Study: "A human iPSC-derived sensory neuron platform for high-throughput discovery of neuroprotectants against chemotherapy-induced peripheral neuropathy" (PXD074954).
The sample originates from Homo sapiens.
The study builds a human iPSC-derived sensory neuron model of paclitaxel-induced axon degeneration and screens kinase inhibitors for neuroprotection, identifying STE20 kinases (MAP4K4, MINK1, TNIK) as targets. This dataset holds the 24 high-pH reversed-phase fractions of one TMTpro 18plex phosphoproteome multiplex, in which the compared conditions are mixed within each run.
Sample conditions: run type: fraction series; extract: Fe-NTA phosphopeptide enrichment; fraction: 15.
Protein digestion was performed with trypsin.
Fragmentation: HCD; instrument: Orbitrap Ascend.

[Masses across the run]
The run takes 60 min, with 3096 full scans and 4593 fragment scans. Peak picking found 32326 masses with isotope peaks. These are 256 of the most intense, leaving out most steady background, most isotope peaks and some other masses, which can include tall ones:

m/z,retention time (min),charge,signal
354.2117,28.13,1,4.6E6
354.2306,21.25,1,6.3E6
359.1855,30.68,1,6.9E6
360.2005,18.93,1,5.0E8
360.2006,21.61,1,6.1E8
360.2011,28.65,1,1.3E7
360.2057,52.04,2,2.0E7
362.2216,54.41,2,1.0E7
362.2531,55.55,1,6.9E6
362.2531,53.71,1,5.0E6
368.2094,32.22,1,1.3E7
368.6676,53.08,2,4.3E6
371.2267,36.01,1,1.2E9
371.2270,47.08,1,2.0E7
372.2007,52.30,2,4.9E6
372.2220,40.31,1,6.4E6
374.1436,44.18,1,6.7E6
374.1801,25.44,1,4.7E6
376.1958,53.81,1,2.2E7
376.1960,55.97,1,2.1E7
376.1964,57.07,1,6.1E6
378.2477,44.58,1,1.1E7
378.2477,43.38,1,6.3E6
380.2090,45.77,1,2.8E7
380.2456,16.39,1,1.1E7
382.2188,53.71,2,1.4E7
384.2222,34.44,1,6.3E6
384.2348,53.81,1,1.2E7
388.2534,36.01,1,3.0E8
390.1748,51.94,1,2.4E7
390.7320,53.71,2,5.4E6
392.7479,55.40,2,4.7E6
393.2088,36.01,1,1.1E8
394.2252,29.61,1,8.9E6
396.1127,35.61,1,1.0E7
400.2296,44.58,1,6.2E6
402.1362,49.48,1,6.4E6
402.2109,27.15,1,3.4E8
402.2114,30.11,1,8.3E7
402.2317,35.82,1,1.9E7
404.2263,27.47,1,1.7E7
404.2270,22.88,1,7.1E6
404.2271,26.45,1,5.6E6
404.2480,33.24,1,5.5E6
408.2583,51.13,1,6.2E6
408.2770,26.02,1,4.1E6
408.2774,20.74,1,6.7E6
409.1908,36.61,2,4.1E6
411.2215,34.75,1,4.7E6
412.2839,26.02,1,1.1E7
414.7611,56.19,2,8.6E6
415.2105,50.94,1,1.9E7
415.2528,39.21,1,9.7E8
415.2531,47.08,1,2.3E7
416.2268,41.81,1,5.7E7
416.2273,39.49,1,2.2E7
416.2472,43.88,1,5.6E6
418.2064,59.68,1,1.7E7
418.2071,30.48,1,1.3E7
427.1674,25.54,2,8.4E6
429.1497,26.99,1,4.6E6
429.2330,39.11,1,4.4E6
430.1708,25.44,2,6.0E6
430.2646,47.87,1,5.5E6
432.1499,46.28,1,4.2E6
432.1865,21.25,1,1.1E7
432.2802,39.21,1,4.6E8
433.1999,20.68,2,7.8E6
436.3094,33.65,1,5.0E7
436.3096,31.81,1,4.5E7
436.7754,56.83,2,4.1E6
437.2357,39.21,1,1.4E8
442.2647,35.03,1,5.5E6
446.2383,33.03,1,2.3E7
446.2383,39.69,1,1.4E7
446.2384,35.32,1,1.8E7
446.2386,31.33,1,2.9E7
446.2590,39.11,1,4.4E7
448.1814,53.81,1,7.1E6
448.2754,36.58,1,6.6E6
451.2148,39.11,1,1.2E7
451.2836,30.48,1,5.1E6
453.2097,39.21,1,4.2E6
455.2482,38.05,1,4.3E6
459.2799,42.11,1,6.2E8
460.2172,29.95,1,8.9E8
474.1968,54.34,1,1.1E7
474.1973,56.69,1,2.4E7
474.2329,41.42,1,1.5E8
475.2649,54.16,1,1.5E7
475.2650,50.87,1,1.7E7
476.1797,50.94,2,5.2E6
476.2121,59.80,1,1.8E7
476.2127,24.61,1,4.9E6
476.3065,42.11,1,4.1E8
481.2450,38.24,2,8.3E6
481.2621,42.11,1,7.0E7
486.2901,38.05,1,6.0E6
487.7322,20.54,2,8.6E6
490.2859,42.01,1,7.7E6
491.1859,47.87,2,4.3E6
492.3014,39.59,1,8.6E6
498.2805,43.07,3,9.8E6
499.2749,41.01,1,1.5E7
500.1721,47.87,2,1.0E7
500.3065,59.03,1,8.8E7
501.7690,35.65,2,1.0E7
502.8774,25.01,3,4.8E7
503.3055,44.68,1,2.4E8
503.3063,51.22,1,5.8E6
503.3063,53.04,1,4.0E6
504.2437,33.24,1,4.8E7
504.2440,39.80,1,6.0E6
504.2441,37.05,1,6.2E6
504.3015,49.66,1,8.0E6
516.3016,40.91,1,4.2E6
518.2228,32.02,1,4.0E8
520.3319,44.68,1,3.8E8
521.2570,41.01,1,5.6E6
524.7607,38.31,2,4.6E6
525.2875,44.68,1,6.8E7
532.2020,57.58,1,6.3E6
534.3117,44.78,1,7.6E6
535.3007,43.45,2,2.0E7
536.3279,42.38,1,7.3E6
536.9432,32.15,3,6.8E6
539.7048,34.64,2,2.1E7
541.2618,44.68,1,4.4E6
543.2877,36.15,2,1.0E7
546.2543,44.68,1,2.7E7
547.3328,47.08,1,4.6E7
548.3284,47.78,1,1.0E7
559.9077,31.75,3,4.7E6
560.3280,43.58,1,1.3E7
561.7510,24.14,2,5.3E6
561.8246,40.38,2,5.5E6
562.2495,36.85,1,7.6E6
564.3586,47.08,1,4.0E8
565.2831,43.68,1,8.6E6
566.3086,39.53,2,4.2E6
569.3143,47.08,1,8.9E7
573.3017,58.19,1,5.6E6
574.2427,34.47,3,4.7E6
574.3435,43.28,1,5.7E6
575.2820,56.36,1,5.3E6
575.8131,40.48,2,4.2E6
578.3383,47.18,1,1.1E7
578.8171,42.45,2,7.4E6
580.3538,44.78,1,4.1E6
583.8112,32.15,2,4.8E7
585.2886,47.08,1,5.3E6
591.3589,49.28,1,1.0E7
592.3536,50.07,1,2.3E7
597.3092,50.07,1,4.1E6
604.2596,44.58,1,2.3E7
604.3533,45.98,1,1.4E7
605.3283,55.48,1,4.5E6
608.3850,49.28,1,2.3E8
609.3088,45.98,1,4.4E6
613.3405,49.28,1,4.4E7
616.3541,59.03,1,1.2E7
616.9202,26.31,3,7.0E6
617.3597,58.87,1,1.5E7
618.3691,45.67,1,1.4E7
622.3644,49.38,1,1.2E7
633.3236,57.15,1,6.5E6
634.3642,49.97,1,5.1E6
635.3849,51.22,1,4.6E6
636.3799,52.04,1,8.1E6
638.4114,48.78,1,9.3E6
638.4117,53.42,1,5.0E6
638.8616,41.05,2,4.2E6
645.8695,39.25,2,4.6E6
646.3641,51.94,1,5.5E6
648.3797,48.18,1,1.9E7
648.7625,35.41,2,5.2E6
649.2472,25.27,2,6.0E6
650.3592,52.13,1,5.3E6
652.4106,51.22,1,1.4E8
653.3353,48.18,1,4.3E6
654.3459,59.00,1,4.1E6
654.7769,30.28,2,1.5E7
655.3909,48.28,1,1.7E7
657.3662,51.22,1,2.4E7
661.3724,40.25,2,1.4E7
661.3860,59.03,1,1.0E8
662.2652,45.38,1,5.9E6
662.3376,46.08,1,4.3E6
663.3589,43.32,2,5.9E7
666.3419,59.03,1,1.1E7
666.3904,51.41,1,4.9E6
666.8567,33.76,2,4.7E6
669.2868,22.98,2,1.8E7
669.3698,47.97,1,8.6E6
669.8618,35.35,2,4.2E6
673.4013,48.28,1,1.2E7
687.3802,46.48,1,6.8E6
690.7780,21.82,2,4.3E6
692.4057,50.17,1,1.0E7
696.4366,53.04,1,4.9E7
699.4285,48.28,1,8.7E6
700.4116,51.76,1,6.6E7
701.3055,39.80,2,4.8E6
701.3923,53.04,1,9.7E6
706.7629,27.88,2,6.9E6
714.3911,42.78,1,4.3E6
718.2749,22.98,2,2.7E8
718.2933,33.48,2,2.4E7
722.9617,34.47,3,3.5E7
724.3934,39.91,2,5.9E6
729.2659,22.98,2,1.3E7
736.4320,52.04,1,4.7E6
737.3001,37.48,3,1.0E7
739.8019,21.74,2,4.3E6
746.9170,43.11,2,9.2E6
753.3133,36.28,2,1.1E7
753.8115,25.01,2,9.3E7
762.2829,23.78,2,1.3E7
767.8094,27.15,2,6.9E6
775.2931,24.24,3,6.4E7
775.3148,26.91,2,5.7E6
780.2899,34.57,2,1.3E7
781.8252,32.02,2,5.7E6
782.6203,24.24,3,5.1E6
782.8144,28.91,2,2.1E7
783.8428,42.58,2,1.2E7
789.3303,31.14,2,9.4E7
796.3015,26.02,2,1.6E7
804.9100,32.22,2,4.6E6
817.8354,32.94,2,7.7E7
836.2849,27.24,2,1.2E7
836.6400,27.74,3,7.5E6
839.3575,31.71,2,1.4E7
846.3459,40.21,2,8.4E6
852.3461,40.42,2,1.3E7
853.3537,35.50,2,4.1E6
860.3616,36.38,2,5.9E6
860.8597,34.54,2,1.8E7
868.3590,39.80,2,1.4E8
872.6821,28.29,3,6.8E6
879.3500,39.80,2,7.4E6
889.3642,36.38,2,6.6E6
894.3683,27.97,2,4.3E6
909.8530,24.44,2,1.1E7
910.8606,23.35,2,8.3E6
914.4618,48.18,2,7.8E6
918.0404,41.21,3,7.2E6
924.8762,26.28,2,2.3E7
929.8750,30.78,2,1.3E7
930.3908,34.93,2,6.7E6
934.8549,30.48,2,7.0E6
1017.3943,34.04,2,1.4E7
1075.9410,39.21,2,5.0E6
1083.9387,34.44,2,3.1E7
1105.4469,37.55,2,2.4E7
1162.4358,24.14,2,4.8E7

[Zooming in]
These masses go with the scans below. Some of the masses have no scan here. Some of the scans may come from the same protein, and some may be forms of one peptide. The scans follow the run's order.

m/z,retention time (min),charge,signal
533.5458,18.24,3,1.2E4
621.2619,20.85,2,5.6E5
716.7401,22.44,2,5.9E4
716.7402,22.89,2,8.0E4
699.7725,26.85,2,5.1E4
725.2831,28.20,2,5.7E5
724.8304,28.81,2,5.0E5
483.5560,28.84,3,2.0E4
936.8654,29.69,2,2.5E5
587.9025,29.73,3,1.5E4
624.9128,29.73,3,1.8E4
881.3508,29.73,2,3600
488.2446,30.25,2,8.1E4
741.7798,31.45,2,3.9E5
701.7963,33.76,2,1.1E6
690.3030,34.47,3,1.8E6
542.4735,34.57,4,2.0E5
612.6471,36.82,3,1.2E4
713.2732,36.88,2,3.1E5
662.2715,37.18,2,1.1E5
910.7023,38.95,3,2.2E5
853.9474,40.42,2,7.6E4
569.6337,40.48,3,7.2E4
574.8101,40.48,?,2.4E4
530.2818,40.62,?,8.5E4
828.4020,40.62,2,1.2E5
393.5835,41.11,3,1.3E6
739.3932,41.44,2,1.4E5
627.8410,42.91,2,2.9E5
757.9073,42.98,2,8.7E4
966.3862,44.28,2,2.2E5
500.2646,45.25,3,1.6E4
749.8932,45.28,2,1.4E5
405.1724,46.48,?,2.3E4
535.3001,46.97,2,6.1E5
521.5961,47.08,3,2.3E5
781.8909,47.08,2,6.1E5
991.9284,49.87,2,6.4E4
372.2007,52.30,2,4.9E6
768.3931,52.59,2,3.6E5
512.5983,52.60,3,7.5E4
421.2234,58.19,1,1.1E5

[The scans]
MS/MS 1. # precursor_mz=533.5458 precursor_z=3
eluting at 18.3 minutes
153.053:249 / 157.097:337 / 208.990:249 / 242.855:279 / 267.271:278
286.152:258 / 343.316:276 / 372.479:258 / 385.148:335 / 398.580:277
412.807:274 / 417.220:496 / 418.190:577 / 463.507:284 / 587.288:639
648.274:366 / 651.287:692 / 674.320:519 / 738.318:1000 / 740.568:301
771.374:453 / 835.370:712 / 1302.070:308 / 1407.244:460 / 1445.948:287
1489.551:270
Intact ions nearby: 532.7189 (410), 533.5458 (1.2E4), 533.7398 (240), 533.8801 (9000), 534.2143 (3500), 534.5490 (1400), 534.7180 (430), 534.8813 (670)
Ions assigned: no ion series assigned
Best candidate: unidentified

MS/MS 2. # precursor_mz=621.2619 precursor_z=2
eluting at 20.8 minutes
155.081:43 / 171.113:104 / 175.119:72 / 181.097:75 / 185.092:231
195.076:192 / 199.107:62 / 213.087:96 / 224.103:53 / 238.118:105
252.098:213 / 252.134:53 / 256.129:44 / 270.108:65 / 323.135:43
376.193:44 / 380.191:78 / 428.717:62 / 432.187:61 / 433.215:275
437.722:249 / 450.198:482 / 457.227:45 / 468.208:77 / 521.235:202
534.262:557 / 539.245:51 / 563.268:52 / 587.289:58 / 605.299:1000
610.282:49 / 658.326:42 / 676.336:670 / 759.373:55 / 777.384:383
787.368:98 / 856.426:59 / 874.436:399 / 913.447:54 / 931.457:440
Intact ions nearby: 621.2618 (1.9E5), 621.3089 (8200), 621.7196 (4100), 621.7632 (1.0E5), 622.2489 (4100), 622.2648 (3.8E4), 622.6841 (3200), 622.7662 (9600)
Ions assigned:
- y6, 605.299
- y7, 676.336
- y5, 534.262
- y10, 931.457
- y9, 874.436
- y8, 777.384
- y4, 433.215
- y9^2, 437.722
- TGP-18 internal, 238.118
- PT-28 internal, 171.113
- b2-98, 213.087
- y8-18^2, 380.191
- b5-98, 468.208
- PT-18 internal, 181.097
- y1, 175.119
- b3-98, 270.108
- y9-18^2, 428.717
- PT internal, 199.107
- y9-18, 856.426
- y6-18, 587.289
- y8-18, 759.373
- y10-18, 913.447
- b6-98, 539.245
- b7-98, 610.282
- y10-18^2, 457.227
- y3, 376.193
- TGP internal, 256.129
- GP internal, 155.081
- y7-18, 658.326
Best candidate: (ac)-S(ph)TGPTAATGSNR (more likely than not, 70%); or (ac)-ST(ph)GPTAATGSNR (less likely, 30%)
Positional isomers that this scan does not fully resolve.
Source protein: Vesicle-associated membrane protein 3 (VAMP3, Q15836)

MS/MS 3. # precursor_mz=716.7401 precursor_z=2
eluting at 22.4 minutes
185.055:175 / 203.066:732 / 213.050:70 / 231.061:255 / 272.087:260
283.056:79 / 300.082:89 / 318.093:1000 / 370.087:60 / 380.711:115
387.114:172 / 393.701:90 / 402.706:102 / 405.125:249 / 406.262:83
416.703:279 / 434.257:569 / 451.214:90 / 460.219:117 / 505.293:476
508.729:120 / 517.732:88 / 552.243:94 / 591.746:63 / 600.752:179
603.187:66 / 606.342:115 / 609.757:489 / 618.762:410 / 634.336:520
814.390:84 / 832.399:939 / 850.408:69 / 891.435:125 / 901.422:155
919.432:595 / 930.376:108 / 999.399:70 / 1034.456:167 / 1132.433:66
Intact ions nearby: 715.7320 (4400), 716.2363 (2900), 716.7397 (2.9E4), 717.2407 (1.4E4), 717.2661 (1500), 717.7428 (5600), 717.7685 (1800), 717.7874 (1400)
Ions assigned:
- y3-98, 318.093
- b5-98, 832.399
- y2-98, 203.066
- b6-98, 919.432
- b1, 434.257
- b3, 634.336
- b2, 505.293
- y4-98, 405.125
- b7-98, 1034.456
- a3, 606.342
- b5, 930.376
- a1, 406.262
- b6-18, 999.399
- b7, 1132.433
Best candidate: (tmtpro)-EAET(ph)DSDS(ph)D (almost certain, 99%)
Source protein: U5 small nuclear ribonucleoprotein 200 kDa helicase (SNRNP200, O75643)

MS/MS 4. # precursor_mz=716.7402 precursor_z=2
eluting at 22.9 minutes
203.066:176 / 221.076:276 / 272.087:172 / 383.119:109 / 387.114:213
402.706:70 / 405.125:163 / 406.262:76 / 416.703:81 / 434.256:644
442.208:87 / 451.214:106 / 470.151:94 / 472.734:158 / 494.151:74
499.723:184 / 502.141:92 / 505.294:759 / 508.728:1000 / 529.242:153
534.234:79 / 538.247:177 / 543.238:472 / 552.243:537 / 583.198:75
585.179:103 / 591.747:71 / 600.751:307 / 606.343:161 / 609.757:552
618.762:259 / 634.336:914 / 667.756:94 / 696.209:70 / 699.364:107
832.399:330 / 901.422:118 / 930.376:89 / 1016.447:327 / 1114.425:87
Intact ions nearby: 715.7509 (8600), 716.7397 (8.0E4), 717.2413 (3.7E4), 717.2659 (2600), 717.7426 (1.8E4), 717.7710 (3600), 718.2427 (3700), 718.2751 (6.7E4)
Same precursor as scan 3. A modification may sit on another residue here, which would move the fragments between the two sites. The peaks in common include scan 3's b1, b2, b3 and b5.
Ions assigned:
- b3, 634.336
- b2, 505.294
- b1, 434.256
- b5-98, 832.399
- y2, 221.076
- y2-18, 203.066
- y4-98, 405.125
- a3, 606.343
- precursor-98^2, 667.756
- b5, 930.376
- b7-98, 1114.425
- a1, 406.262
Best candidate: (tmtpro)-EAET(ph)DS(ph)DSD (about even, 50%); or (tmtpro)-EAET(ph)DSDS(ph)D (about even, 50%)
Positional isomers that this scan does not fully resolve.
Source protein: U5 small nuclear ribonucleoprotein 200 kDa helicase (SNRNP200, O75643)

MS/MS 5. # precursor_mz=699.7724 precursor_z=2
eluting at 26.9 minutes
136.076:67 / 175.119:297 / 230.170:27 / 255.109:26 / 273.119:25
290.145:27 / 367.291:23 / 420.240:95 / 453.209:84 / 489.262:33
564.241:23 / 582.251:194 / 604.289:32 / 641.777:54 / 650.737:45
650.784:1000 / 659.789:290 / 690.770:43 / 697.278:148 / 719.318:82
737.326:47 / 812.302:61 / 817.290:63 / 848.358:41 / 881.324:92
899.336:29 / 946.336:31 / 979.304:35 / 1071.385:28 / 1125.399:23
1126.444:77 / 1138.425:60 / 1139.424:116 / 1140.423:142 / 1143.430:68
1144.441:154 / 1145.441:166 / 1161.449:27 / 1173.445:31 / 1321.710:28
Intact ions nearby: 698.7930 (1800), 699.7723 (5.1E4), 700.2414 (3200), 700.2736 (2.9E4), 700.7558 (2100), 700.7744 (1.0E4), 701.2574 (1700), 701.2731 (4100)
Ions assigned:
- precursor-98^2, 650.784
- y1, 175.119
- y4, 582.251
- y5, 697.278
- b1, 420.240
- y7-98, 881.324
- y3, 453.209
- b4-98, 719.318
- b7-98, 1126.444
- immonium Y, 136.076
- b4, 817.290
- y6, 812.302
- precursor-18^2, 690.770
- b5-98, 848.358
- y7, 979.304
- b2-98, 489.262
- b3-98, 604.289
- b5, 946.336
- y2, 290.145
- y2-17, 273.119
- y4-18, 564.241
Best candidate: (tmtpro)-DS(ph)DDEYDR (almost certain, 99%)
Source protein: Serrate RNA effector molecule homolog (SRRT, Q9BXP5)

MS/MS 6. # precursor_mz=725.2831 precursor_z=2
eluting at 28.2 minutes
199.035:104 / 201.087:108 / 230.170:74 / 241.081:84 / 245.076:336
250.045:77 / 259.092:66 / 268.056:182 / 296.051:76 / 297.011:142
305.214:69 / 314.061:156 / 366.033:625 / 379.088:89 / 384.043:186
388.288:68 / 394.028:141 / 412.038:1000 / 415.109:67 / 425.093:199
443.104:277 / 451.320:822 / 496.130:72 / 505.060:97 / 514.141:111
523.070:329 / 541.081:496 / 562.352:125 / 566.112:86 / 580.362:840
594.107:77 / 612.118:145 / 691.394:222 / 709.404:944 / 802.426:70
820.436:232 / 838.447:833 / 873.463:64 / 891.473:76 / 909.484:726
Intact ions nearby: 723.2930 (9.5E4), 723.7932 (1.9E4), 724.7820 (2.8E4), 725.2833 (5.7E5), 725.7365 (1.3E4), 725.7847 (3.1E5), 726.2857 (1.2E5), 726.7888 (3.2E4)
Ions assigned: no ion series assigned
Best candidate: no confident match

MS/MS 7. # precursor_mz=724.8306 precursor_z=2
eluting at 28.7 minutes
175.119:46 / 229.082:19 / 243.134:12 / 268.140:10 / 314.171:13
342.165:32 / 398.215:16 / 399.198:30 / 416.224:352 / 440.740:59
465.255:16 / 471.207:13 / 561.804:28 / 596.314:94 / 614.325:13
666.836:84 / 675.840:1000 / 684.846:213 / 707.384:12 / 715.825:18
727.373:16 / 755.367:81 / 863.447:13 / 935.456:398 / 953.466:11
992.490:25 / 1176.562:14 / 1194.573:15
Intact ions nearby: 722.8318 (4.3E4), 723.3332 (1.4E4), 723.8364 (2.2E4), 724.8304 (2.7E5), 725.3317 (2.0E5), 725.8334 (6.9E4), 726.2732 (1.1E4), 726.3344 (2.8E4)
Ions assigned:
- precursor-98^2, 675.840
- b8-98, 935.456
- y4, 416.224
- y6-98, 596.314
- b6, 755.367
- y8-98^2, 440.740
- y1, 175.119
- b3, 342.165
- y4-17, 399.198
- y10-98^2, 561.804
- b2, 229.082
- precursor-18^2, 715.825
- y4-18, 398.215
- a6, 727.373
- b11-98, 1176.562
- b4, 471.207
- a3, 314.171
- EI internal, 243.134
Best candidate: (ac)-GEIEQRPT(ph)PGSR (almost certain, 98%)
Source protein: FERM, ARHGEF and pleckstrin domain-containing protein 1 (FARP1, Q9Y4F1)

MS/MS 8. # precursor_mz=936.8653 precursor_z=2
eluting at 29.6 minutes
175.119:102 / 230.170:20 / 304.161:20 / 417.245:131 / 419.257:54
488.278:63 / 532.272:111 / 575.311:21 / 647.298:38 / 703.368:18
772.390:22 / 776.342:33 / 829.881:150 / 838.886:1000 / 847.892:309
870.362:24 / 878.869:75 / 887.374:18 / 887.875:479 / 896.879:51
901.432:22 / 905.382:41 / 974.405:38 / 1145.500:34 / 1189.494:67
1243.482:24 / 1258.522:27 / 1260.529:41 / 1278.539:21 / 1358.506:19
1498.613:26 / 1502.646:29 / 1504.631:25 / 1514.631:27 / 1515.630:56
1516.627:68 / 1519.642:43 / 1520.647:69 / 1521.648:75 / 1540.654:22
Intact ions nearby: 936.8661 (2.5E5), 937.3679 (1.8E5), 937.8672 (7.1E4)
Ions assigned:
- precursor-98^2, 887.875
- y3, 417.245
- y4, 532.272
- y1, 175.119
- y10-98, 1189.494
- b2-98, 488.278
- b1, 419.257
- y7, 905.382
- y5, 647.298
- y8-98, 974.405
- y6, 776.342
- b8-98, 1243.482
- b5-98, 870.362
- b3-98, 575.311
- y2, 304.161
- b9-98, 1358.506
- y7-18, 887.374
- b4-98, 703.368
Best candidate: (tmtpro)-NS(ph)SQS(ph)EEDDIER (almost certain, 98%)
Source protein: BCL2/adenovirus E1B 19 kDa protein-interacting protein 3 (BNIP3, Q12983)

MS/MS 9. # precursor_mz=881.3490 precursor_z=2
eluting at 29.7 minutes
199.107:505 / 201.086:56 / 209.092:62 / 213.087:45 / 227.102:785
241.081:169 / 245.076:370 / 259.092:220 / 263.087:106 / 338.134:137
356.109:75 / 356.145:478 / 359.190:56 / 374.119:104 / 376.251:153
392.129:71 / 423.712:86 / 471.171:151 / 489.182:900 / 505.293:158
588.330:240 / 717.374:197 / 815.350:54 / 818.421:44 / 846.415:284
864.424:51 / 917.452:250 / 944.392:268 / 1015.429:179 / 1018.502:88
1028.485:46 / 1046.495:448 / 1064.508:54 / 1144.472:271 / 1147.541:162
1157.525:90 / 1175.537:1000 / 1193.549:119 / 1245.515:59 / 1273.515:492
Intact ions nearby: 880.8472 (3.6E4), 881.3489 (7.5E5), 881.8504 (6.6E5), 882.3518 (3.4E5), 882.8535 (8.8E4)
Ions assigned:
- b8-98, 1175.537
- y4, 489.182
- EP internal, 227.102
- EP-28 internal, 199.107
- b8, 1273.515
- EEP internal, 356.145
- b7-98, 1046.495
- y2-18, 245.076
- b5-98, 846.415
- b7, 1144.472
- b5, 944.392
- b6-98, 917.452
- b3-98, 588.330
- EE internal, 259.092
- b4-98, 717.374
- b6, 1015.429
- EE-18 internal, 241.081
- b2, 505.293
- b1, 376.251
- y4-18, 471.171
- EEP-18 internal, 338.134
- y2, 263.087
- y3-18, 374.119
- y3, 392.129
- EP-18 internal, 209.092
- a8, 1245.515
- EA internal, 201.086
- b4, 815.350
Best candidate: (tmtpro)-AET(ph)EEAEEPEED (almost certain, 99%)
Source protein: Microtubule-associated protein 1B (MAP1B, P46821)

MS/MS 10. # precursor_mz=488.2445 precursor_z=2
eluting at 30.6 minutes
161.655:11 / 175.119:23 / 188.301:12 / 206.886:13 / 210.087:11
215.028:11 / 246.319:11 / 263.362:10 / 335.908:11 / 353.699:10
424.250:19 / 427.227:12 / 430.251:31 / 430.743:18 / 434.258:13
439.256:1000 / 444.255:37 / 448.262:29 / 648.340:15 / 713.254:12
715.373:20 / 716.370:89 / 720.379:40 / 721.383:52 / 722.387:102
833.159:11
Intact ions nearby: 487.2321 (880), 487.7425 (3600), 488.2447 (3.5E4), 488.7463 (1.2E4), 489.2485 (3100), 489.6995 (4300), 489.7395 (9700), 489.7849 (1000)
Ions assigned: no ion series assigned
Best candidate: no confident match

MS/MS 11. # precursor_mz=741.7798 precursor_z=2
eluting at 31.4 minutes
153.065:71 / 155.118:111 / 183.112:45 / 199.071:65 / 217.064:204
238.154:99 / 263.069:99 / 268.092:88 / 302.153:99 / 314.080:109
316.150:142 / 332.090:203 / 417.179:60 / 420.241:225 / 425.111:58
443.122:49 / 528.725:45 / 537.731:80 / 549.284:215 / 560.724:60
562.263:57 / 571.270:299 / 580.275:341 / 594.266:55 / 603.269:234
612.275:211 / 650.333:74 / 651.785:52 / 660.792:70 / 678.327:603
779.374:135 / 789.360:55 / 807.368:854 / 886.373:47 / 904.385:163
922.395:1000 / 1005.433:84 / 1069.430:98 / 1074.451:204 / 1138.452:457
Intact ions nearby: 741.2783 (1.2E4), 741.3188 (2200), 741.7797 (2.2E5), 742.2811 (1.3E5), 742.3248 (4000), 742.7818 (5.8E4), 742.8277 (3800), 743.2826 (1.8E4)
Ions assigned:
- b5, 922.395
- b4, 807.368
- b3, 678.327
- b7-98, 1138.452
- b1, 420.241
- b2, 549.284
- b5-18, 904.385
- y3-98, 316.150
- a4, 779.374
- DM(ox) internal, 263.069
- b6, 1069.430
- b6-64, 1005.433
- a3, 650.333
- b4-18, 789.360
Best candidate: (tmtpro)-DEEEDM(ox)S(ph)LD (almost certain, 99%)
Source protein: Proteasomal ubiquitin receptor ADRM1 (ADRM1, Q16186)

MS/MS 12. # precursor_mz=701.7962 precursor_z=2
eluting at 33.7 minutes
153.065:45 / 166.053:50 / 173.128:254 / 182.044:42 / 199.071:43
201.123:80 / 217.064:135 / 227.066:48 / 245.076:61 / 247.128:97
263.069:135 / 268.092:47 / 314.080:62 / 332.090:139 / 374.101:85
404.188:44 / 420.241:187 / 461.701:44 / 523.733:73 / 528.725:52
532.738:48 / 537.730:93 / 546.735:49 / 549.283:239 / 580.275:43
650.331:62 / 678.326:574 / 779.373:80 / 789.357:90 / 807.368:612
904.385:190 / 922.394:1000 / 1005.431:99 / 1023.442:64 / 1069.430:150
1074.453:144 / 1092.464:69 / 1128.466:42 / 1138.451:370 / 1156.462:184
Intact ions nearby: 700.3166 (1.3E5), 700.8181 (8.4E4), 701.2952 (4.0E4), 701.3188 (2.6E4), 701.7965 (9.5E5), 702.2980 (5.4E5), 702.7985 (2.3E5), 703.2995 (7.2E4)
Relative to scan 11, this peptide measures about 79.97 Da lighter. Recurring here: scan 11's b1, b2, b3, b4, b5 and b6.
Ions assigned:
- b5, 922.394
- b4, 807.368
- b3, 678.326
- b7-18, 1138.451
- SL-28 internal, 173.128
- b2, 549.283
- b5-18, 904.385
- b1, 420.241
- b7, 1156.462
- b6, 1069.430
- DM(ox) internal, 263.069
- b6-64, 1005.431
- y2, 247.128
- b4-18, 789.357
- a4, 779.373
- SL internal, 201.123
- b7-64, 1092.464
- a3, 650.331
- ED internal, 245.076
- ED-18 internal, 227.066
- a7, 1128.466
Best candidate: (tmtpro)-DEEEDM(ox)SLD (almost certain, 98%)
Source protein: Proteasomal ubiquitin receptor ADRM1 (ADRM1, Q16186)

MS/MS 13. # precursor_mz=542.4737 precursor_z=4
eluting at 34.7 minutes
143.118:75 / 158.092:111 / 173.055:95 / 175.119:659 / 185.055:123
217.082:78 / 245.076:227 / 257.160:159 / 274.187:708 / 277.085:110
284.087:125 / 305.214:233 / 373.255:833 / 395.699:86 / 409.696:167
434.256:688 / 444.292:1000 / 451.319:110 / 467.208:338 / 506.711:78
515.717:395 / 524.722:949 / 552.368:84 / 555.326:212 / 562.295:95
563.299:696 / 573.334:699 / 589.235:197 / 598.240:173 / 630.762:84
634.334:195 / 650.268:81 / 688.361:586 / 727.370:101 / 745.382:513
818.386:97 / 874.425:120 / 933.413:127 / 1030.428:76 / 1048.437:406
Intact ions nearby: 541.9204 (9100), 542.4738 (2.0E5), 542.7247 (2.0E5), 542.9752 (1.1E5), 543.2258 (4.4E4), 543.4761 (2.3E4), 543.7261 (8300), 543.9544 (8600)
Ions assigned:
- y4, 444.292
- y3, 373.255
- y2, 274.187
- y5, 573.334
- b2, 563.299
- b1, 434.256
- y1, 175.119
- y6, 688.361
- y7, 745.382
- b7-98, 1048.437
- intact tag, 305.214
- DE internal, 245.076
- y5-18, 555.326
- b3, 634.334
- y2-17, 257.160
- b6-98, 933.413
- y8, 874.425
- y1-17, 158.092
- M(ox)E internal, 277.085
- y7-18, 727.370
- b5-98, 818.386
- GD internal, 173.055
- DE-28 internal, 217.082
Best candidate: (tmtpro)-EEAS(ph)DDDM(ox)EGDEAVVR (almost certain, 99%)
Source protein: U5 small nuclear ribonucleoprotein 200 kDa helicase (SNRNP200, O75643)

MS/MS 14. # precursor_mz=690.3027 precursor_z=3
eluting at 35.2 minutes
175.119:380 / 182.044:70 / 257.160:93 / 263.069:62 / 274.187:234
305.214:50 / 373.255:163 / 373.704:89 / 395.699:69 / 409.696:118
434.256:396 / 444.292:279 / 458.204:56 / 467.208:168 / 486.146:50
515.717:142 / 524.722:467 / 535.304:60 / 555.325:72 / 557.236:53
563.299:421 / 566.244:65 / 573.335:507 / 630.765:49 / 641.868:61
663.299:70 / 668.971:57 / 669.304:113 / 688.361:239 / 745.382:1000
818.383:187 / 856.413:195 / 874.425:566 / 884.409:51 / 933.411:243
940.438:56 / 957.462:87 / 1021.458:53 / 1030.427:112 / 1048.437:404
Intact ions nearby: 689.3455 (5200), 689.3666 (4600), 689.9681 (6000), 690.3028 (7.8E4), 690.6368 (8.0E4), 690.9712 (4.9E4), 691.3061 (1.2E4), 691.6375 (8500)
Against scan 13, this peptide measures about 97.98 Da lighter. Recurring here: scan 13's y1, y2, y3, y4, y5, y6, y7 and y8.
Ions assigned:
- y7, 745.382
- y8, 874.425
- y5, 573.335
- b2, 563.299
- b7, 1048.437
- b1, 434.256
- y1, 175.119
- y4, 444.292
- b6, 933.411
- y6, 688.361
- y2, 274.187
- y8-18, 856.413
- b5, 818.383
- y3, 373.255
- precursor-64^3 iso1, 669.304
- b7-18, 1030.427
- y2-17, 257.160
- y9-64, 957.462
- y5-18, 555.325
- DM(ox) internal, 263.069
- a2, 535.304
- precursor-64^3, 668.971
- y9, 1021.458
- intact tag, 305.214
Best candidate: (tmtpro)-EEAS(-h2o)DDDM(ox)EGDEAVVR (more likely than not, 80%); or (tmtpro)-EEASD(-h2o)DDM(ox)EGDEAVVR (less likely, 5%)
Positional isomers that this scan does not fully resolve.
Source protein: U5 small nuclear ribonucleoprotein 200 kDa helicase (SNRNP200, O75643)

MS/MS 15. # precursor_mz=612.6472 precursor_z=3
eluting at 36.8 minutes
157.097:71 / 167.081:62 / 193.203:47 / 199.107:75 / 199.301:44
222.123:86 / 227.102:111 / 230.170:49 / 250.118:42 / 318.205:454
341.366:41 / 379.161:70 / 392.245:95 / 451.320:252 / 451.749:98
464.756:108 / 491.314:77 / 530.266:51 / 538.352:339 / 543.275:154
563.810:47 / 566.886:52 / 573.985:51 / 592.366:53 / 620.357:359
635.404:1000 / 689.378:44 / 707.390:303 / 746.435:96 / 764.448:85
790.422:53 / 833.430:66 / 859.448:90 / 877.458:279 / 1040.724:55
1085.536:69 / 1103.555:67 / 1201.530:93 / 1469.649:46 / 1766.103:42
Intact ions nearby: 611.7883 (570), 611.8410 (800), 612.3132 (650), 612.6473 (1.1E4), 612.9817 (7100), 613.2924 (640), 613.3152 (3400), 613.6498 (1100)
Ions assigned:
- y3, 635.404
- y3^2, 318.205
- b3, 620.357
- y2, 538.352
- b4, 707.390
- b6-98, 877.458
- y1, 451.320
- PE internal, 227.102
- y4-18, 746.435
- b1, 392.245
- b8, 1201.530
- y4, 764.448
- b2, 491.314
- PE-28 internal, 199.107
- b8-98, 1103.555
- b5-18, 790.422
- a3, 592.366
- b4-18, 689.378
Best candidate: (tmtpro)-SVESTS(ph)PEPSK(tmtpro) (more likely than not, 80%); or (tmtpro)-SVEST(ph)SPEPSK(tmtpro) (less likely, 15%)
Positional isomers that this scan does not fully resolve.
Source protein: Protein SON (SON, P18583)

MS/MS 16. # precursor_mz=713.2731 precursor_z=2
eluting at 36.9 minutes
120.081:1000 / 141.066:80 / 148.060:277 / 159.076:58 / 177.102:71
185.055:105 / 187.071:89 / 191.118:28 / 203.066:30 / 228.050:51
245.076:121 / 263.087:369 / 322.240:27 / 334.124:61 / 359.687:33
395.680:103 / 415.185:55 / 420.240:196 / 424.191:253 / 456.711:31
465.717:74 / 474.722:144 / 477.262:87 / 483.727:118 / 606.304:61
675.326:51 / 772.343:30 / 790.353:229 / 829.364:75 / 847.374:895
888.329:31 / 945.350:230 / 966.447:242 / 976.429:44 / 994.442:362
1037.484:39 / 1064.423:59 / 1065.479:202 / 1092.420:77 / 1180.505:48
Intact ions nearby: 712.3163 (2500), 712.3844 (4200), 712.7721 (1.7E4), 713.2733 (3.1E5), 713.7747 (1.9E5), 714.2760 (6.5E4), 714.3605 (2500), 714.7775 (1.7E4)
Ions assigned:
- immonium F, 120.081
- b6-98, 847.374
- y2, 263.087
- b7-98, 994.442
- y1, 148.060
- b6, 945.350
- b5-98, 790.353
- b8-98, 1065.479
- b1, 420.240
- y2-18, 245.076
- GE internal, 187.071
- b2, 477.262
- b7, 1092.420
- b3, 606.304
- y3, 334.124
- a7, 1064.423
- GE-28 internal, 159.076
- b4-98, 675.326
- b9-98, 1180.505
- b5, 888.329
Best candidate: (tmtpro)-DGES(ph)DGFADE (almost certain, 99%)
Source protein: Nestin (NES, P48681)

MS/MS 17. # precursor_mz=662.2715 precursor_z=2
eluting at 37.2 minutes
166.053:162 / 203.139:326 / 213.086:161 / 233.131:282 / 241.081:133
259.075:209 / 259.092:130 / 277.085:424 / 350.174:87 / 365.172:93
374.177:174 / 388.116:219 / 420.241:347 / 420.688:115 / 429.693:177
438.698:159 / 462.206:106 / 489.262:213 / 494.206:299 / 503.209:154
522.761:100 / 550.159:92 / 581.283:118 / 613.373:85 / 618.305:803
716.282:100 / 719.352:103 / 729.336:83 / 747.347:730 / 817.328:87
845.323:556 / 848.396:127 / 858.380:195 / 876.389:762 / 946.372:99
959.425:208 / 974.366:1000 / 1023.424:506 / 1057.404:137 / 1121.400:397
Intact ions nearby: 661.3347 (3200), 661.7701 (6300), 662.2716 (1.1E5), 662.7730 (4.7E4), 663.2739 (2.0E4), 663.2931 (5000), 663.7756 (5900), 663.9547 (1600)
Ions assigned:
- b5, 974.366
- b3-98, 618.305
- b5-98, 876.389
- b4-98, 747.347
- b4, 845.323
- b6-98, 1023.424
- EM(ox) internal, 277.085
- b6, 1121.400
- b1, 420.241
- y2, 203.139
- b2-98, 489.262
- EM(ox)-18 internal, 259.075
- b6-64, 1057.404
- EE-18 internal, 241.081
- EE internal, 259.092
- b3, 716.282
- a5, 946.372
- y3, 350.174
- a4, 817.328
Best candidate: (tmtpro)-DS(ph)EEEM(ox)LA (almost certain, 99%)
Source protein: Periodic tryptophan protein 2 homolog (PWP2, Q15269)

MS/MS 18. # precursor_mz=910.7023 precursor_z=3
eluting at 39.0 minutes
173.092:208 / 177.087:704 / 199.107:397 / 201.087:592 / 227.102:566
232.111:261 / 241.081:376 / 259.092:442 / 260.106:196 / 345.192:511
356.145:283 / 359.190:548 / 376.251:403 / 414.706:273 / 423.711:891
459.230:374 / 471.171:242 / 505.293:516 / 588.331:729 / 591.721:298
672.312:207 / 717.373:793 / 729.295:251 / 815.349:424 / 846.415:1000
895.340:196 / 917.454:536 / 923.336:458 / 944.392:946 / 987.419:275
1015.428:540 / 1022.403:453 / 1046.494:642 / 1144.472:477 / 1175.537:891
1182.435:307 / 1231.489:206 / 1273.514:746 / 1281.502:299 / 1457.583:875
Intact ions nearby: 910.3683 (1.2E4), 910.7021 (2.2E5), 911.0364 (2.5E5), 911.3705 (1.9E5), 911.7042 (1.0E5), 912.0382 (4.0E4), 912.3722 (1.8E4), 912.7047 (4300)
Against scan 9, the neutral mass is about 968.40 Da heavier. Shared peaks include scan 9's b1, b2, b4, b5, b6, b7 and b8. Shifted by that mass: that scan's y2 to 1231.489 (y11 here), y4 to 1457.583 (y13 here).
Ions assigned:
- b5-98, 846.415
- b5, 944.392
- b8-98, 1175.537
- y13, 1457.583
- b4-98, 717.373
- b8, 1273.514
- b3-98, 588.331
- y2, 177.087
- b7-98, 1046.494
- EA internal, 201.087
- EP internal, 227.102
- b6, 1015.428
- b6-98, 917.454
- b2, 505.293
- b7, 1144.472
- EE internal, 259.092
- b4, 815.349
- b1, 376.251
- EP-28 internal, 199.107
- EE-18 internal, 241.081
- EEP internal, 356.145
- y9, 987.419
- VC(cam)-28 internal, 232.111
- y13^2, 729.295
- PEED internal, 471.171
- EA-28 internal, 173.092
- y6, 672.312
- y11, 1231.489
- VC(cam) internal, 260.106
Best candidate: (tmtpro)-AET(ph)EEAEEPEEDGEEHVC(cam)VSA (almost certain, 99%)
Source protein: Microtubule-associated protein 1B (MAP1B, P46821)

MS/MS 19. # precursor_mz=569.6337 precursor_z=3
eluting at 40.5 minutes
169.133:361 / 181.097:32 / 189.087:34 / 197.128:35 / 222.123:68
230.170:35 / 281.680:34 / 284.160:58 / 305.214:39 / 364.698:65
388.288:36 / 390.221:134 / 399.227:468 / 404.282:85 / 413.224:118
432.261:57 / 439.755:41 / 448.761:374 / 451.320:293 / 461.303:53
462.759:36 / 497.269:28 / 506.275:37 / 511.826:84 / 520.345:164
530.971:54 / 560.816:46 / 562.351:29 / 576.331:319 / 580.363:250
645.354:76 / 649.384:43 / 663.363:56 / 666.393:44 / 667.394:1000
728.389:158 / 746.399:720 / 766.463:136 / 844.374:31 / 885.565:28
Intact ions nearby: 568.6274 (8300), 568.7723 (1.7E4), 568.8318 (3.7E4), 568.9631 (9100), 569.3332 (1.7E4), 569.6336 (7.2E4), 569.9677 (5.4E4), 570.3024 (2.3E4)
Ions assigned:
- y3, 667.394
- b5-98, 746.399
- PV-28 internal, 169.133
- b3, 576.331
- y1, 451.320
- y2, 580.363
- y4, 766.463
- b1, 404.282
- b4-18, 645.354
- PVS internal, 284.160
- y5^2, 432.261
- b4, 663.363
- b2, 461.303
- y3-18, 649.384
- intact tag, 305.214
- PV internal, 197.128
- y2-18^2, 281.680
- b5, 844.374
- y2-18, 562.351
Best candidate: (tmtpro)-VGDST(ph)PVSEK(tmtpro) (highly likely, 95%); or (tmtpro)-VGDS(ph)TPVSEK(tmtpro) (less likely, 5%)
Positional isomers that this scan does not fully resolve.
Source protein: Golgi reassembly-stacking protein 2 (GORASP2, Q9H8Y8)

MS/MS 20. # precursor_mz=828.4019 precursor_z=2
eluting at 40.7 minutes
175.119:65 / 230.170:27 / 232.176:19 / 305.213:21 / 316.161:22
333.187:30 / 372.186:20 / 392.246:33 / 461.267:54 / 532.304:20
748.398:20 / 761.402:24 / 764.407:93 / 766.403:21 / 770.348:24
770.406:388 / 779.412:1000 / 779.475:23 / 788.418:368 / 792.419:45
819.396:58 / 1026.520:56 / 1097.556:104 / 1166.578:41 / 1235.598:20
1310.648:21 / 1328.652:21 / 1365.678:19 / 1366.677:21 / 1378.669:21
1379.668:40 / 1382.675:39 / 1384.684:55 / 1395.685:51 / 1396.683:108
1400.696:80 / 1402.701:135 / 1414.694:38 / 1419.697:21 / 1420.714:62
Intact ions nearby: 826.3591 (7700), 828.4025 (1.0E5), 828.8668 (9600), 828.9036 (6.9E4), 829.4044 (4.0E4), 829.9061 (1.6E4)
Ions assigned:
- precursor-98^2, 779.412
- y11, 1097.556
- y1, 175.119
- precursor-18^2, 819.396
- y10, 1026.520
- b2-98, 461.267
- y8, 792.419
- y12-98, 1166.578
- b1, 392.246
- y3, 333.187
- y3-17, 316.161
- b5-98, 766.403
- intact tag, 305.213
- b3-98, 532.304
Best candidate: (tmtpro)-SS(ph)ASFSTTAVSAR (highly likely, 90%)
Source protein: Syntaxin-binding protein 1 (STXBP1, P61764)

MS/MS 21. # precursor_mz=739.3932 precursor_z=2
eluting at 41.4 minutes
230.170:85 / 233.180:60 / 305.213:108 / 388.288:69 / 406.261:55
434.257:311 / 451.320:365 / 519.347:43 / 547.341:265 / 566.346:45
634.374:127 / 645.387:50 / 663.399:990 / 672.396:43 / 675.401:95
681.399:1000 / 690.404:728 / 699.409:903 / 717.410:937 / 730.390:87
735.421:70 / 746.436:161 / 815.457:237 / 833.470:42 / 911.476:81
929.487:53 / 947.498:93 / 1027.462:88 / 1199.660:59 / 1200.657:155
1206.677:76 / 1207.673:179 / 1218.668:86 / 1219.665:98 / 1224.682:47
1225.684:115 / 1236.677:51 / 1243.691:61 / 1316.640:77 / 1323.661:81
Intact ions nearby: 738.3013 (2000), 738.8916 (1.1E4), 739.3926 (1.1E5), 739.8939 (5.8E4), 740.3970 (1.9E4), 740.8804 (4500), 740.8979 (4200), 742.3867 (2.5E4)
Ions assigned:
- y3, 663.399
- b4-98, 717.410
- precursor-98^2, 690.404
- y1, 451.320
- b1, 434.257
- b2, 547.341
- y4-98, 746.436
- b3, 634.374
- intact tag, 305.213
- b6, 1027.462
- precursor-18^2, 730.390
- a1, 406.261
- b6-98, 929.487
- y3-18, 645.387
- y2, 566.346
- a2, 519.347
- y5-98, 833.470
Best candidate: (tmtpro)-ELST(ph)PDK(tmtpro) (almost certain, 99%)
Source protein: Pleckstrin homology domain-containing family A member 6 (PLEKHA6, Q9Y2H5)

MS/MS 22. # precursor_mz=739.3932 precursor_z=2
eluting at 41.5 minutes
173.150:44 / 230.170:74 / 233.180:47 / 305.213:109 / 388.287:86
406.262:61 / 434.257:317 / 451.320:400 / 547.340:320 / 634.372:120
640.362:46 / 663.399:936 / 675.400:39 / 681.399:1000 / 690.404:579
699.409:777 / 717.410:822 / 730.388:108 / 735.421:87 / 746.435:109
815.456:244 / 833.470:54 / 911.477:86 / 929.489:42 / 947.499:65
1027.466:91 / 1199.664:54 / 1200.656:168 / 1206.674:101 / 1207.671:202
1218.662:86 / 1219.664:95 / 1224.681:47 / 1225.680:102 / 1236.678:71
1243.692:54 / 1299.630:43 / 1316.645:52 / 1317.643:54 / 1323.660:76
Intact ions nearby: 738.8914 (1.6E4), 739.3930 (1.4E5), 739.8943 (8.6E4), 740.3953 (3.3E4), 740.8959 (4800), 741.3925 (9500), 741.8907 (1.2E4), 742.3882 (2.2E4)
Same precursor as scan 21 and at about the same time. Recurring here: scan 21's b1, b2, b3, b6, y1 and y3.
Ions assigned:
- y3, 663.399
- b4-98, 717.410
- precursor-98^2, 690.404
- y1, 451.320
- b2, 547.340
- b1, 434.257
- b3, 634.372
- y4-98, 746.435
- intact tag, 305.213
- precursor-18^2, 730.388
- b6, 1027.466
- a1, 406.262
- y5-98, 833.470
- b6-98, 929.489
Best candidate: (tmtpro)-ELST(ph)PDK(tmtpro) (highly likely, 95%)
Source protein: Pleckstrin homology domain-containing family A member 6 (PLEKHA6, Q9Y2H5)

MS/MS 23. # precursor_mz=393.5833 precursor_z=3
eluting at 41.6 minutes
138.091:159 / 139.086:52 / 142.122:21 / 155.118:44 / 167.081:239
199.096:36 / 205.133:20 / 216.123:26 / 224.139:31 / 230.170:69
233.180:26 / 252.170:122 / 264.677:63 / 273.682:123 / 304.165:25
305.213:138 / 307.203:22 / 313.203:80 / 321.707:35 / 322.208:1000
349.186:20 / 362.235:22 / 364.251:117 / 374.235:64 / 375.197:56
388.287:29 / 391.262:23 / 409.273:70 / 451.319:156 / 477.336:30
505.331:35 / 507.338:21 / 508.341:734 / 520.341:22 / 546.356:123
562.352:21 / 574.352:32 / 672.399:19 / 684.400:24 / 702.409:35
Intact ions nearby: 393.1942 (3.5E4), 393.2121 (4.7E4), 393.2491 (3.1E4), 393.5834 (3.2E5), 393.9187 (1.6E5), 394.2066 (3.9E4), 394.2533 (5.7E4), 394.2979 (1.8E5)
Ions assigned: no ion series assigned
Best candidate: no reliable match

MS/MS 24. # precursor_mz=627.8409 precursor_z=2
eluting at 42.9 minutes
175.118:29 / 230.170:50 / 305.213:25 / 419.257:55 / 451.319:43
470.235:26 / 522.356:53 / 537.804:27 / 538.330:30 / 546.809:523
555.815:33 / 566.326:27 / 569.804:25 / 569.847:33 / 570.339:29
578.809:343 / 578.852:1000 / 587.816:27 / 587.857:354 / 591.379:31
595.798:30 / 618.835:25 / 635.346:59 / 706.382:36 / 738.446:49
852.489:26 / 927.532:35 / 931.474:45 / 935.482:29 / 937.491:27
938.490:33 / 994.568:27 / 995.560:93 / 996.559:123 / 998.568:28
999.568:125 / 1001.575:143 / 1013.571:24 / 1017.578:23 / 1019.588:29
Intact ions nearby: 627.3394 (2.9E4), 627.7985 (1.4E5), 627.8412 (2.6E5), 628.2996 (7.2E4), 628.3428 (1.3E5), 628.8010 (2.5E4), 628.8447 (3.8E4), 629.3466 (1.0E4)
Ions assigned: no ion series assigned
Best candidate: unidentified

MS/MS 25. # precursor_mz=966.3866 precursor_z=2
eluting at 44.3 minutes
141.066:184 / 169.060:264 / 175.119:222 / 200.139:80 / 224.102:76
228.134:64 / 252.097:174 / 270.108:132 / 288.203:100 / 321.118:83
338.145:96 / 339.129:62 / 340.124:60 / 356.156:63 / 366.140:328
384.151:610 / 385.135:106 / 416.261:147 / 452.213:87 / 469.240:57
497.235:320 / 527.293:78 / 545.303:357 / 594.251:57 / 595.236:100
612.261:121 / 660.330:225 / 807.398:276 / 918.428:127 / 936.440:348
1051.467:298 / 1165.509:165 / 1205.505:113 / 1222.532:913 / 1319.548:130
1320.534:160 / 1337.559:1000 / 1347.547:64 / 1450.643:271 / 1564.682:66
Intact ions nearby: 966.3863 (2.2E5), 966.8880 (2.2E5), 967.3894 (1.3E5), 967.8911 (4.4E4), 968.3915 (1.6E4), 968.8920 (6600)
Ions assigned:
- y11, 1337.559
- y10, 1222.532
- b4-98, 384.151
- y4, 545.303
- y7, 936.440
- b5-98, 497.235
- y8, 1051.467
- y6, 807.398
- y12, 1450.643
- b2-98, 169.060
- y5, 660.330
- y1, 175.119
- y9, 1165.509
- y11-17, 1320.534
- y3, 416.261
- b3-98, 270.108
- y11-18, 1319.548
- y7-18, 918.428
- b6-98, 612.261
- y10-17, 1205.505
- y2, 288.203
- NL-28 internal, 200.139
- y4-18, 527.293
- y13, 1564.682
- NL internal, 228.134
Best candidate: (ac)-S(ph)GTNLDGNDEFDEQLR (more likely than not, 65%); or (ac)-SGT(ph)NLDGNDEFDEQLR (less likely, 30%)
Positional isomers that this scan does not fully resolve.
Source protein: 17S U2 SnRNP complex component HTATSF1 (HTATSF1, O43719)

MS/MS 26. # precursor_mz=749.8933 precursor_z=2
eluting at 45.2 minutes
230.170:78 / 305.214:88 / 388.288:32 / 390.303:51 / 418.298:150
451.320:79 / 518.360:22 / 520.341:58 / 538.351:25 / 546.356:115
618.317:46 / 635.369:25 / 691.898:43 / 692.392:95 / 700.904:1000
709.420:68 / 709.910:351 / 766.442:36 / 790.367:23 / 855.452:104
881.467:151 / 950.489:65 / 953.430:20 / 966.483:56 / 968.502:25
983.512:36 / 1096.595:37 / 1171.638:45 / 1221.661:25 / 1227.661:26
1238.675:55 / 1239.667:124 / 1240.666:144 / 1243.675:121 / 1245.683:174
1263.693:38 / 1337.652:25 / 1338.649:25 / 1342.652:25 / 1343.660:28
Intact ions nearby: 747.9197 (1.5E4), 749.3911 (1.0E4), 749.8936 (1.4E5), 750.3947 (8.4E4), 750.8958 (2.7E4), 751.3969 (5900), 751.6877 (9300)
Ions assigned:
- precursor-98^2, 700.904
- b5, 881.467
- b1, 418.298
- b2, 546.356
- y5-98, 855.452
- b3-17, 692.392
- intact tag, 305.214
- y1, 451.320
- b3, 709.420
- b6-98, 950.489
- y2-98, 520.341
- a1, 390.303
- y2, 618.317
- b4, 766.442
- y6-98, 983.512
- y3-98, 635.369
- y4, 790.367
- a2, 518.360
- y5, 953.430
Best candidate: (tmtpro)-LQYGDS(ph)K(tmtpro) (almost certain, 99%)
Source protein: Cytoplasmic dynein 2 intermediate chain 1 (DYNC2I1, Q8WVS4)

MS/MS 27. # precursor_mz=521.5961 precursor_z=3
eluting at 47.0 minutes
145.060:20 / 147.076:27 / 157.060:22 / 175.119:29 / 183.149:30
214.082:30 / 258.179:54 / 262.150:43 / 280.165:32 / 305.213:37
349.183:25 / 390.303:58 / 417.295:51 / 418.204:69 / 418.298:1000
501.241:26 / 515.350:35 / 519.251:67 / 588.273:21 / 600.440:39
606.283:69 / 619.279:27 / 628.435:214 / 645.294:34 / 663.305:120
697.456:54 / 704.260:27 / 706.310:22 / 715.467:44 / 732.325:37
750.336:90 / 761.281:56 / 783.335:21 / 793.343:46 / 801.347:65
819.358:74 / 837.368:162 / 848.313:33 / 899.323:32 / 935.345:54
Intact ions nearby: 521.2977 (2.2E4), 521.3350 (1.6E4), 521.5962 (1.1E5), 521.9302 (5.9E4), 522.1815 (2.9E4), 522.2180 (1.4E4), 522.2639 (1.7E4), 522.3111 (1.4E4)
Ions assigned:
- b1, 418.298
- b3, 628.435
- y9-98, 837.368
- y7-98, 663.305
- y8-98, 750.336
- y6-98, 606.283
- y4-98, 418.204
- y5-98, 519.251
- a1, 390.303
- y7, 761.281
- b4-18, 697.456
- y9, 935.345
- b4, 715.467
- y2, 262.150
- a3, 600.440
- intact tag, 305.213
- b2, 515.350
- y8, 848.313
- y1, 175.119
- y6, 704.260
- y3, 349.183
- SG internal, 145.060
Best candidate: (tmtpro)-LPISSGSTS(ph)SSR (more likely than not, 75%); or (tmtpro)-LPISSGSTSS(ph)SR (less likely, 10%); or (tmtpro)-LPISSGST(ph)SSSR (less likely, 10%)
Positional isomers that this scan does not fully resolve.
Source protein: Adhesion G-protein coupled receptor G1 (ADGRG1, Q9Y653)

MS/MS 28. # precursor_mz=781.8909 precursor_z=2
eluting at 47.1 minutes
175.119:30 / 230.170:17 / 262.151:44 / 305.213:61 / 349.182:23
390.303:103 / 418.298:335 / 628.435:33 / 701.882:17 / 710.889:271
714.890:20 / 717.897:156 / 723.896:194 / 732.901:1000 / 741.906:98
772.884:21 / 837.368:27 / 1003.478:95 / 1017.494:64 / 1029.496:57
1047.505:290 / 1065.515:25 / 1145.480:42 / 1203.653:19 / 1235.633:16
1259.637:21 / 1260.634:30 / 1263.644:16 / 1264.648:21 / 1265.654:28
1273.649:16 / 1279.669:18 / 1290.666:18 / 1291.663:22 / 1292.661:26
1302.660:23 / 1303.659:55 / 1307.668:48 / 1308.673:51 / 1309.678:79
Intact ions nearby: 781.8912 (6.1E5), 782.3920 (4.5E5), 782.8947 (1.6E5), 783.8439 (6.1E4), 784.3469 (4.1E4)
Ions assigned:
- precursor-98^2, 732.901
- b1, 418.298
- y11-98, 1047.505
- a1, 390.303
- intact tag, 305.213
- y2, 262.151
- y11, 1145.480
- b3, 628.435
- y1, 175.119
- y9-98, 837.368
- y3, 349.182
- precursor-18^2, 772.884
- b10-98, 1203.653
Best candidate: (tmtpro)-LPISS(ph)GSTSSSR (less likely, 25%); or (tmtpro)-LPIS(ph)SGSTSSSR (less likely, 20%); or (tmtpro)-LPISSGS(ph)TSSSR (less likely, 20%); or (tmtpro)-LPISSGSTS(ph)SSR (less likely, 15%)
Positional isomers that this scan does not fully resolve.
Source protein: Adhesion G-protein coupled receptor G1 (ADGRG1, Q9Y653), if the peptide is right

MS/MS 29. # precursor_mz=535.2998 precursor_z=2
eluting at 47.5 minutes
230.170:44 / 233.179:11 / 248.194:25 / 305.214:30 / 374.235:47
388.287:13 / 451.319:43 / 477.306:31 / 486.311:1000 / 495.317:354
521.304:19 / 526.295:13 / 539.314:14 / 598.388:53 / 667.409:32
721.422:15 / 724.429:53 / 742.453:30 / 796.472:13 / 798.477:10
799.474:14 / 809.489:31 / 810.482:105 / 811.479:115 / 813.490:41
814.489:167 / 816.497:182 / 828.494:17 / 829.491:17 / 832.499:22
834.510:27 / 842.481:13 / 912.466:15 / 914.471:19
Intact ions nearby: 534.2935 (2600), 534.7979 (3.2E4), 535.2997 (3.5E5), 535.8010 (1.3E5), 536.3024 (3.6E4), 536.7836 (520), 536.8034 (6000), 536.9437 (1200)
Ions assigned: no ion series assigned
Best candidate: no reliable match

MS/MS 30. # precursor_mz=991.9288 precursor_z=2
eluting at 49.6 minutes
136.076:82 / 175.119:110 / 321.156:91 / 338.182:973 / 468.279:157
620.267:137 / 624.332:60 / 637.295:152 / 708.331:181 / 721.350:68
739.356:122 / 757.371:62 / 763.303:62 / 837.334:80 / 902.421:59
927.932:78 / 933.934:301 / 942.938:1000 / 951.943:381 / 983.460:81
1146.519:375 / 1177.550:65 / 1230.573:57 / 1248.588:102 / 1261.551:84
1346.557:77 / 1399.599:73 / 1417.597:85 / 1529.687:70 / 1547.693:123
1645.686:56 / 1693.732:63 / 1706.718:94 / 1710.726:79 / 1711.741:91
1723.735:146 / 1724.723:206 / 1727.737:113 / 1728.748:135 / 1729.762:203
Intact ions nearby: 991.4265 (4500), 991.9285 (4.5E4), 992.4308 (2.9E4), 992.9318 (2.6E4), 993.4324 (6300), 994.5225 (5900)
Ions assigned:
- precursor-98^2, 942.938
- y2, 338.182
- y9, 1146.519
- y6, 708.331
- b1, 468.279
- y5, 637.295
- y5-17, 620.267
- b11-98, 1547.693
- b4-98, 739.356
- y1, 175.119
- b8-98, 1248.588
- y2-17, 321.156
- y12-98, 1417.597
- y10, 1261.551
- immonium Y, 136.076
- y8, 983.460
- b4, 837.334
- b8, 1346.557
- b7-98, 1177.550
- b3-98, 624.332
- b5-98, 902.421
- b11, 1645.686
Best candidate: (tmtpro)-YSS(ph)DYFQAPSDYR (more likely than not, 65%); or (tmtpro)-YS(ph)SDYFQAPSDYR (less likely, 30%)
Positional isomers that this scan does not fully resolve.
Source protein: Galectin-3-binding protein (LGALS3BP, Q08380)

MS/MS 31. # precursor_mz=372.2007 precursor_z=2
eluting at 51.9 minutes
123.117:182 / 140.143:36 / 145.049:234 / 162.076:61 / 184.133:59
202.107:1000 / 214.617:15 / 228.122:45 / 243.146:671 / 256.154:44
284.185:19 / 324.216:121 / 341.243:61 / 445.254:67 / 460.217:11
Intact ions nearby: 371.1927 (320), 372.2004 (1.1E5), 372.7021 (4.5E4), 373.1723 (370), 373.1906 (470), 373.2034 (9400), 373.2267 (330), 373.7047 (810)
Ions assigned: no ion series assigned
Best candidate: unidentified

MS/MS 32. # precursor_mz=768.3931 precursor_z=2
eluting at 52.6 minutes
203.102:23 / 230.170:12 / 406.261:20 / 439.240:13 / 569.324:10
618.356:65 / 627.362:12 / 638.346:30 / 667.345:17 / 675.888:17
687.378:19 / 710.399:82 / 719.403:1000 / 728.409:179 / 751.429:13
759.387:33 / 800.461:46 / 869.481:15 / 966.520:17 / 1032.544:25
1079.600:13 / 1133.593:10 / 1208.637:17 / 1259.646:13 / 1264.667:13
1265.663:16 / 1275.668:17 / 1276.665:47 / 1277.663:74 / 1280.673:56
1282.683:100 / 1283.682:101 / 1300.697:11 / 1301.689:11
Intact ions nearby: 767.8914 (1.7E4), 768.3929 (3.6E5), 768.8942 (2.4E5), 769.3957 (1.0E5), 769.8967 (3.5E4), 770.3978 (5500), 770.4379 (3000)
Ions assigned:
- precursor-98^2, 719.403
- b9-98^2, 618.356
- y8, 800.461
- precursor-18^2, 759.387
- b3-98, 638.346
- y10-98, 1032.544
- y2, 203.102
- b1, 406.261
- y7, 687.378
- b7-98, 966.520
- b9^2, 667.345
- y9-98, 869.481
- b4-98, 751.429
- b8-98, 1079.600
- b2, 569.324
Best candidate: (tmtpro)-TYS(ph)LGSALRPS (almost certain, 99%)
Source protein: Vimentin (VIM, P08670)

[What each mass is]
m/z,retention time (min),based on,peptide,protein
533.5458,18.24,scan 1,not assigned,-
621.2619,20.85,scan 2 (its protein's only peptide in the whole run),(ac)-S(ph)TGPTAATGSNR (site uncertain),VAMP3 (rests on one peptide)
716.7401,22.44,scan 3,(tmtpro)-EAET(ph)DSDS(ph)D,SNRNP200
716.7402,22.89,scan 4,(tmtpro)-EAET(ph)DS(ph)DSD (site uncertain),SNRNP200
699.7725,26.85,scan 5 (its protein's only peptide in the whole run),(tmtpro)-DS(ph)DDEYDR,SRRT (rests on one peptide)
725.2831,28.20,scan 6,not assigned,-
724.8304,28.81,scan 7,(ac)-GEIEQRPT(ph)PGSR,FARP1
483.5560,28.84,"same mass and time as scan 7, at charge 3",(ac)-GEIEQRPT(ph)PGSR,FARP1
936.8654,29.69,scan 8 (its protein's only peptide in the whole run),(tmtpro)-NS(ph)SQS(ph)EEDDIER,BNIP3 (rests on one peptide)
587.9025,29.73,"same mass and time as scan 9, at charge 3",(tmtpro)-AET(ph)EEAEEPEED,MAP1B
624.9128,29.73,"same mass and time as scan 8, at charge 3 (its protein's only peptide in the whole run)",(tmtpro)-NS(ph)SQS(ph)EEDDIER,BNIP3 (rests on one peptide)
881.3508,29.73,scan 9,(tmtpro)-AET(ph)EEAEEPEED,MAP1B
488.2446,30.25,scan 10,not assigned,-
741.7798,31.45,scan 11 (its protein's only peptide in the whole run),(tmtpro)-DEEEDM(ox)S(ph)LD,ADRM1 (rests on one peptide)
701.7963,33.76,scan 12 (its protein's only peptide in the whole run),(tmtpro)-DEEEDM(ox)SLD,ADRM1 (rests on one peptide)
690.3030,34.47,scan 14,(tmtpro)-EEAS(-h2o)DDDM(ox)EGDEAVVR (site uncertain),SNRNP200
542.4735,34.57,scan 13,(tmtpro)-EEAS(ph)DDDM(ox)EGDEAVVR,SNRNP200
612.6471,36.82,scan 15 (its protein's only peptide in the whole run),(tmtpro)-SVESTS(ph)PEPSK(tmtpro) (site uncertain),SON (rests on one peptide)
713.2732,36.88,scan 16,(tmtpro)-DGES(ph)DGFADE,NES
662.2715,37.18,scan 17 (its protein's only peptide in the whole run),(tmtpro)-DS(ph)EEEM(ox)LA,PWP2 (rests on one peptide)
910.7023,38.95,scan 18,(tmtpro)-AET(ph)EEAEEPEEDGEEHVC(cam)VSA,MAP1B
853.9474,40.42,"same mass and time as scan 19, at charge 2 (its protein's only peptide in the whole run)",(tmtpro)-VGDST(ph)PVSEK(tmtpro) (site uncertain),GORASP2 (rests on one peptide)
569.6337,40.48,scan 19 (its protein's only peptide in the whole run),(tmtpro)-VGDST(ph)PVSEK(tmtpro) (site uncertain),GORASP2 (rests on one peptide)
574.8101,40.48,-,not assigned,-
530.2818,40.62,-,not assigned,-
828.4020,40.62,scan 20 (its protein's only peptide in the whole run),(tmtpro)-SS(ph)ASFSTTAVSAR,STXBP1 (rests on one peptide)
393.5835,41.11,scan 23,not assigned,-
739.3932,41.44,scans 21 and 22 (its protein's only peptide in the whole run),(tmtpro)-ELST(ph)PDK(tmtpro),PLEKHA6 (rests on one peptide)
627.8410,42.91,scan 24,not assigned,-
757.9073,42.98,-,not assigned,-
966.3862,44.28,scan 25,(ac)-S(ph)GTNLDGNDEFDEQLR (site uncertain),HTATSF1
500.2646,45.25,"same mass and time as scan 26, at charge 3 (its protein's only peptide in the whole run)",(tmtpro)-LQYGDS(ph)K(tmtpro),DYNC2I1 (rests on one peptide)
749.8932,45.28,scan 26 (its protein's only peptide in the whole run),(tmtpro)-LQYGDS(ph)K(tmtpro),DYNC2I1 (rests on one peptide)
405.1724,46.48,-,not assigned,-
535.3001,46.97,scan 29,not assigned,-
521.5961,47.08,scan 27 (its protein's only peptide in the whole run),(tmtpro)-LPISSGSTS(ph)SSR (site uncertain),ADGRG1 (rests on one peptide)
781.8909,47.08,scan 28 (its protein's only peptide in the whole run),(tmtpro)-LPISS(ph)GSTSSSR (only a guess),"ADGRG1, if the peptide is right (rests on one peptide)"
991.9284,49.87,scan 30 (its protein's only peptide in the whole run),(tmtpro)-YSS(ph)DYFQAPSDYR (site uncertain),LGALS3BP (rests on one peptide)
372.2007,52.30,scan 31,not assigned,-
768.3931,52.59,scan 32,(tmtpro)-TYS(ph)LGSALRPS,VIM
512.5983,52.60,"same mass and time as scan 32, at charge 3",(tmtpro)-TYS(ph)LGSALRPS,VIM
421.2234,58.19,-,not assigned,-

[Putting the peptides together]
- Scans 3, 4, 13 and 14: 2 peptides of U5 small nuclear ribonucleoprotein 200 kDa helicase (SNRNP200, O75643). These scans cover residues 222-237 and 2128-2136 of its 2136 residues.
- Scans 9 and 18: 2 peptides of Microtubule-associated protein 1B (MAP1B, P46821). These scans cover residues 946-966 of its 2468 residues.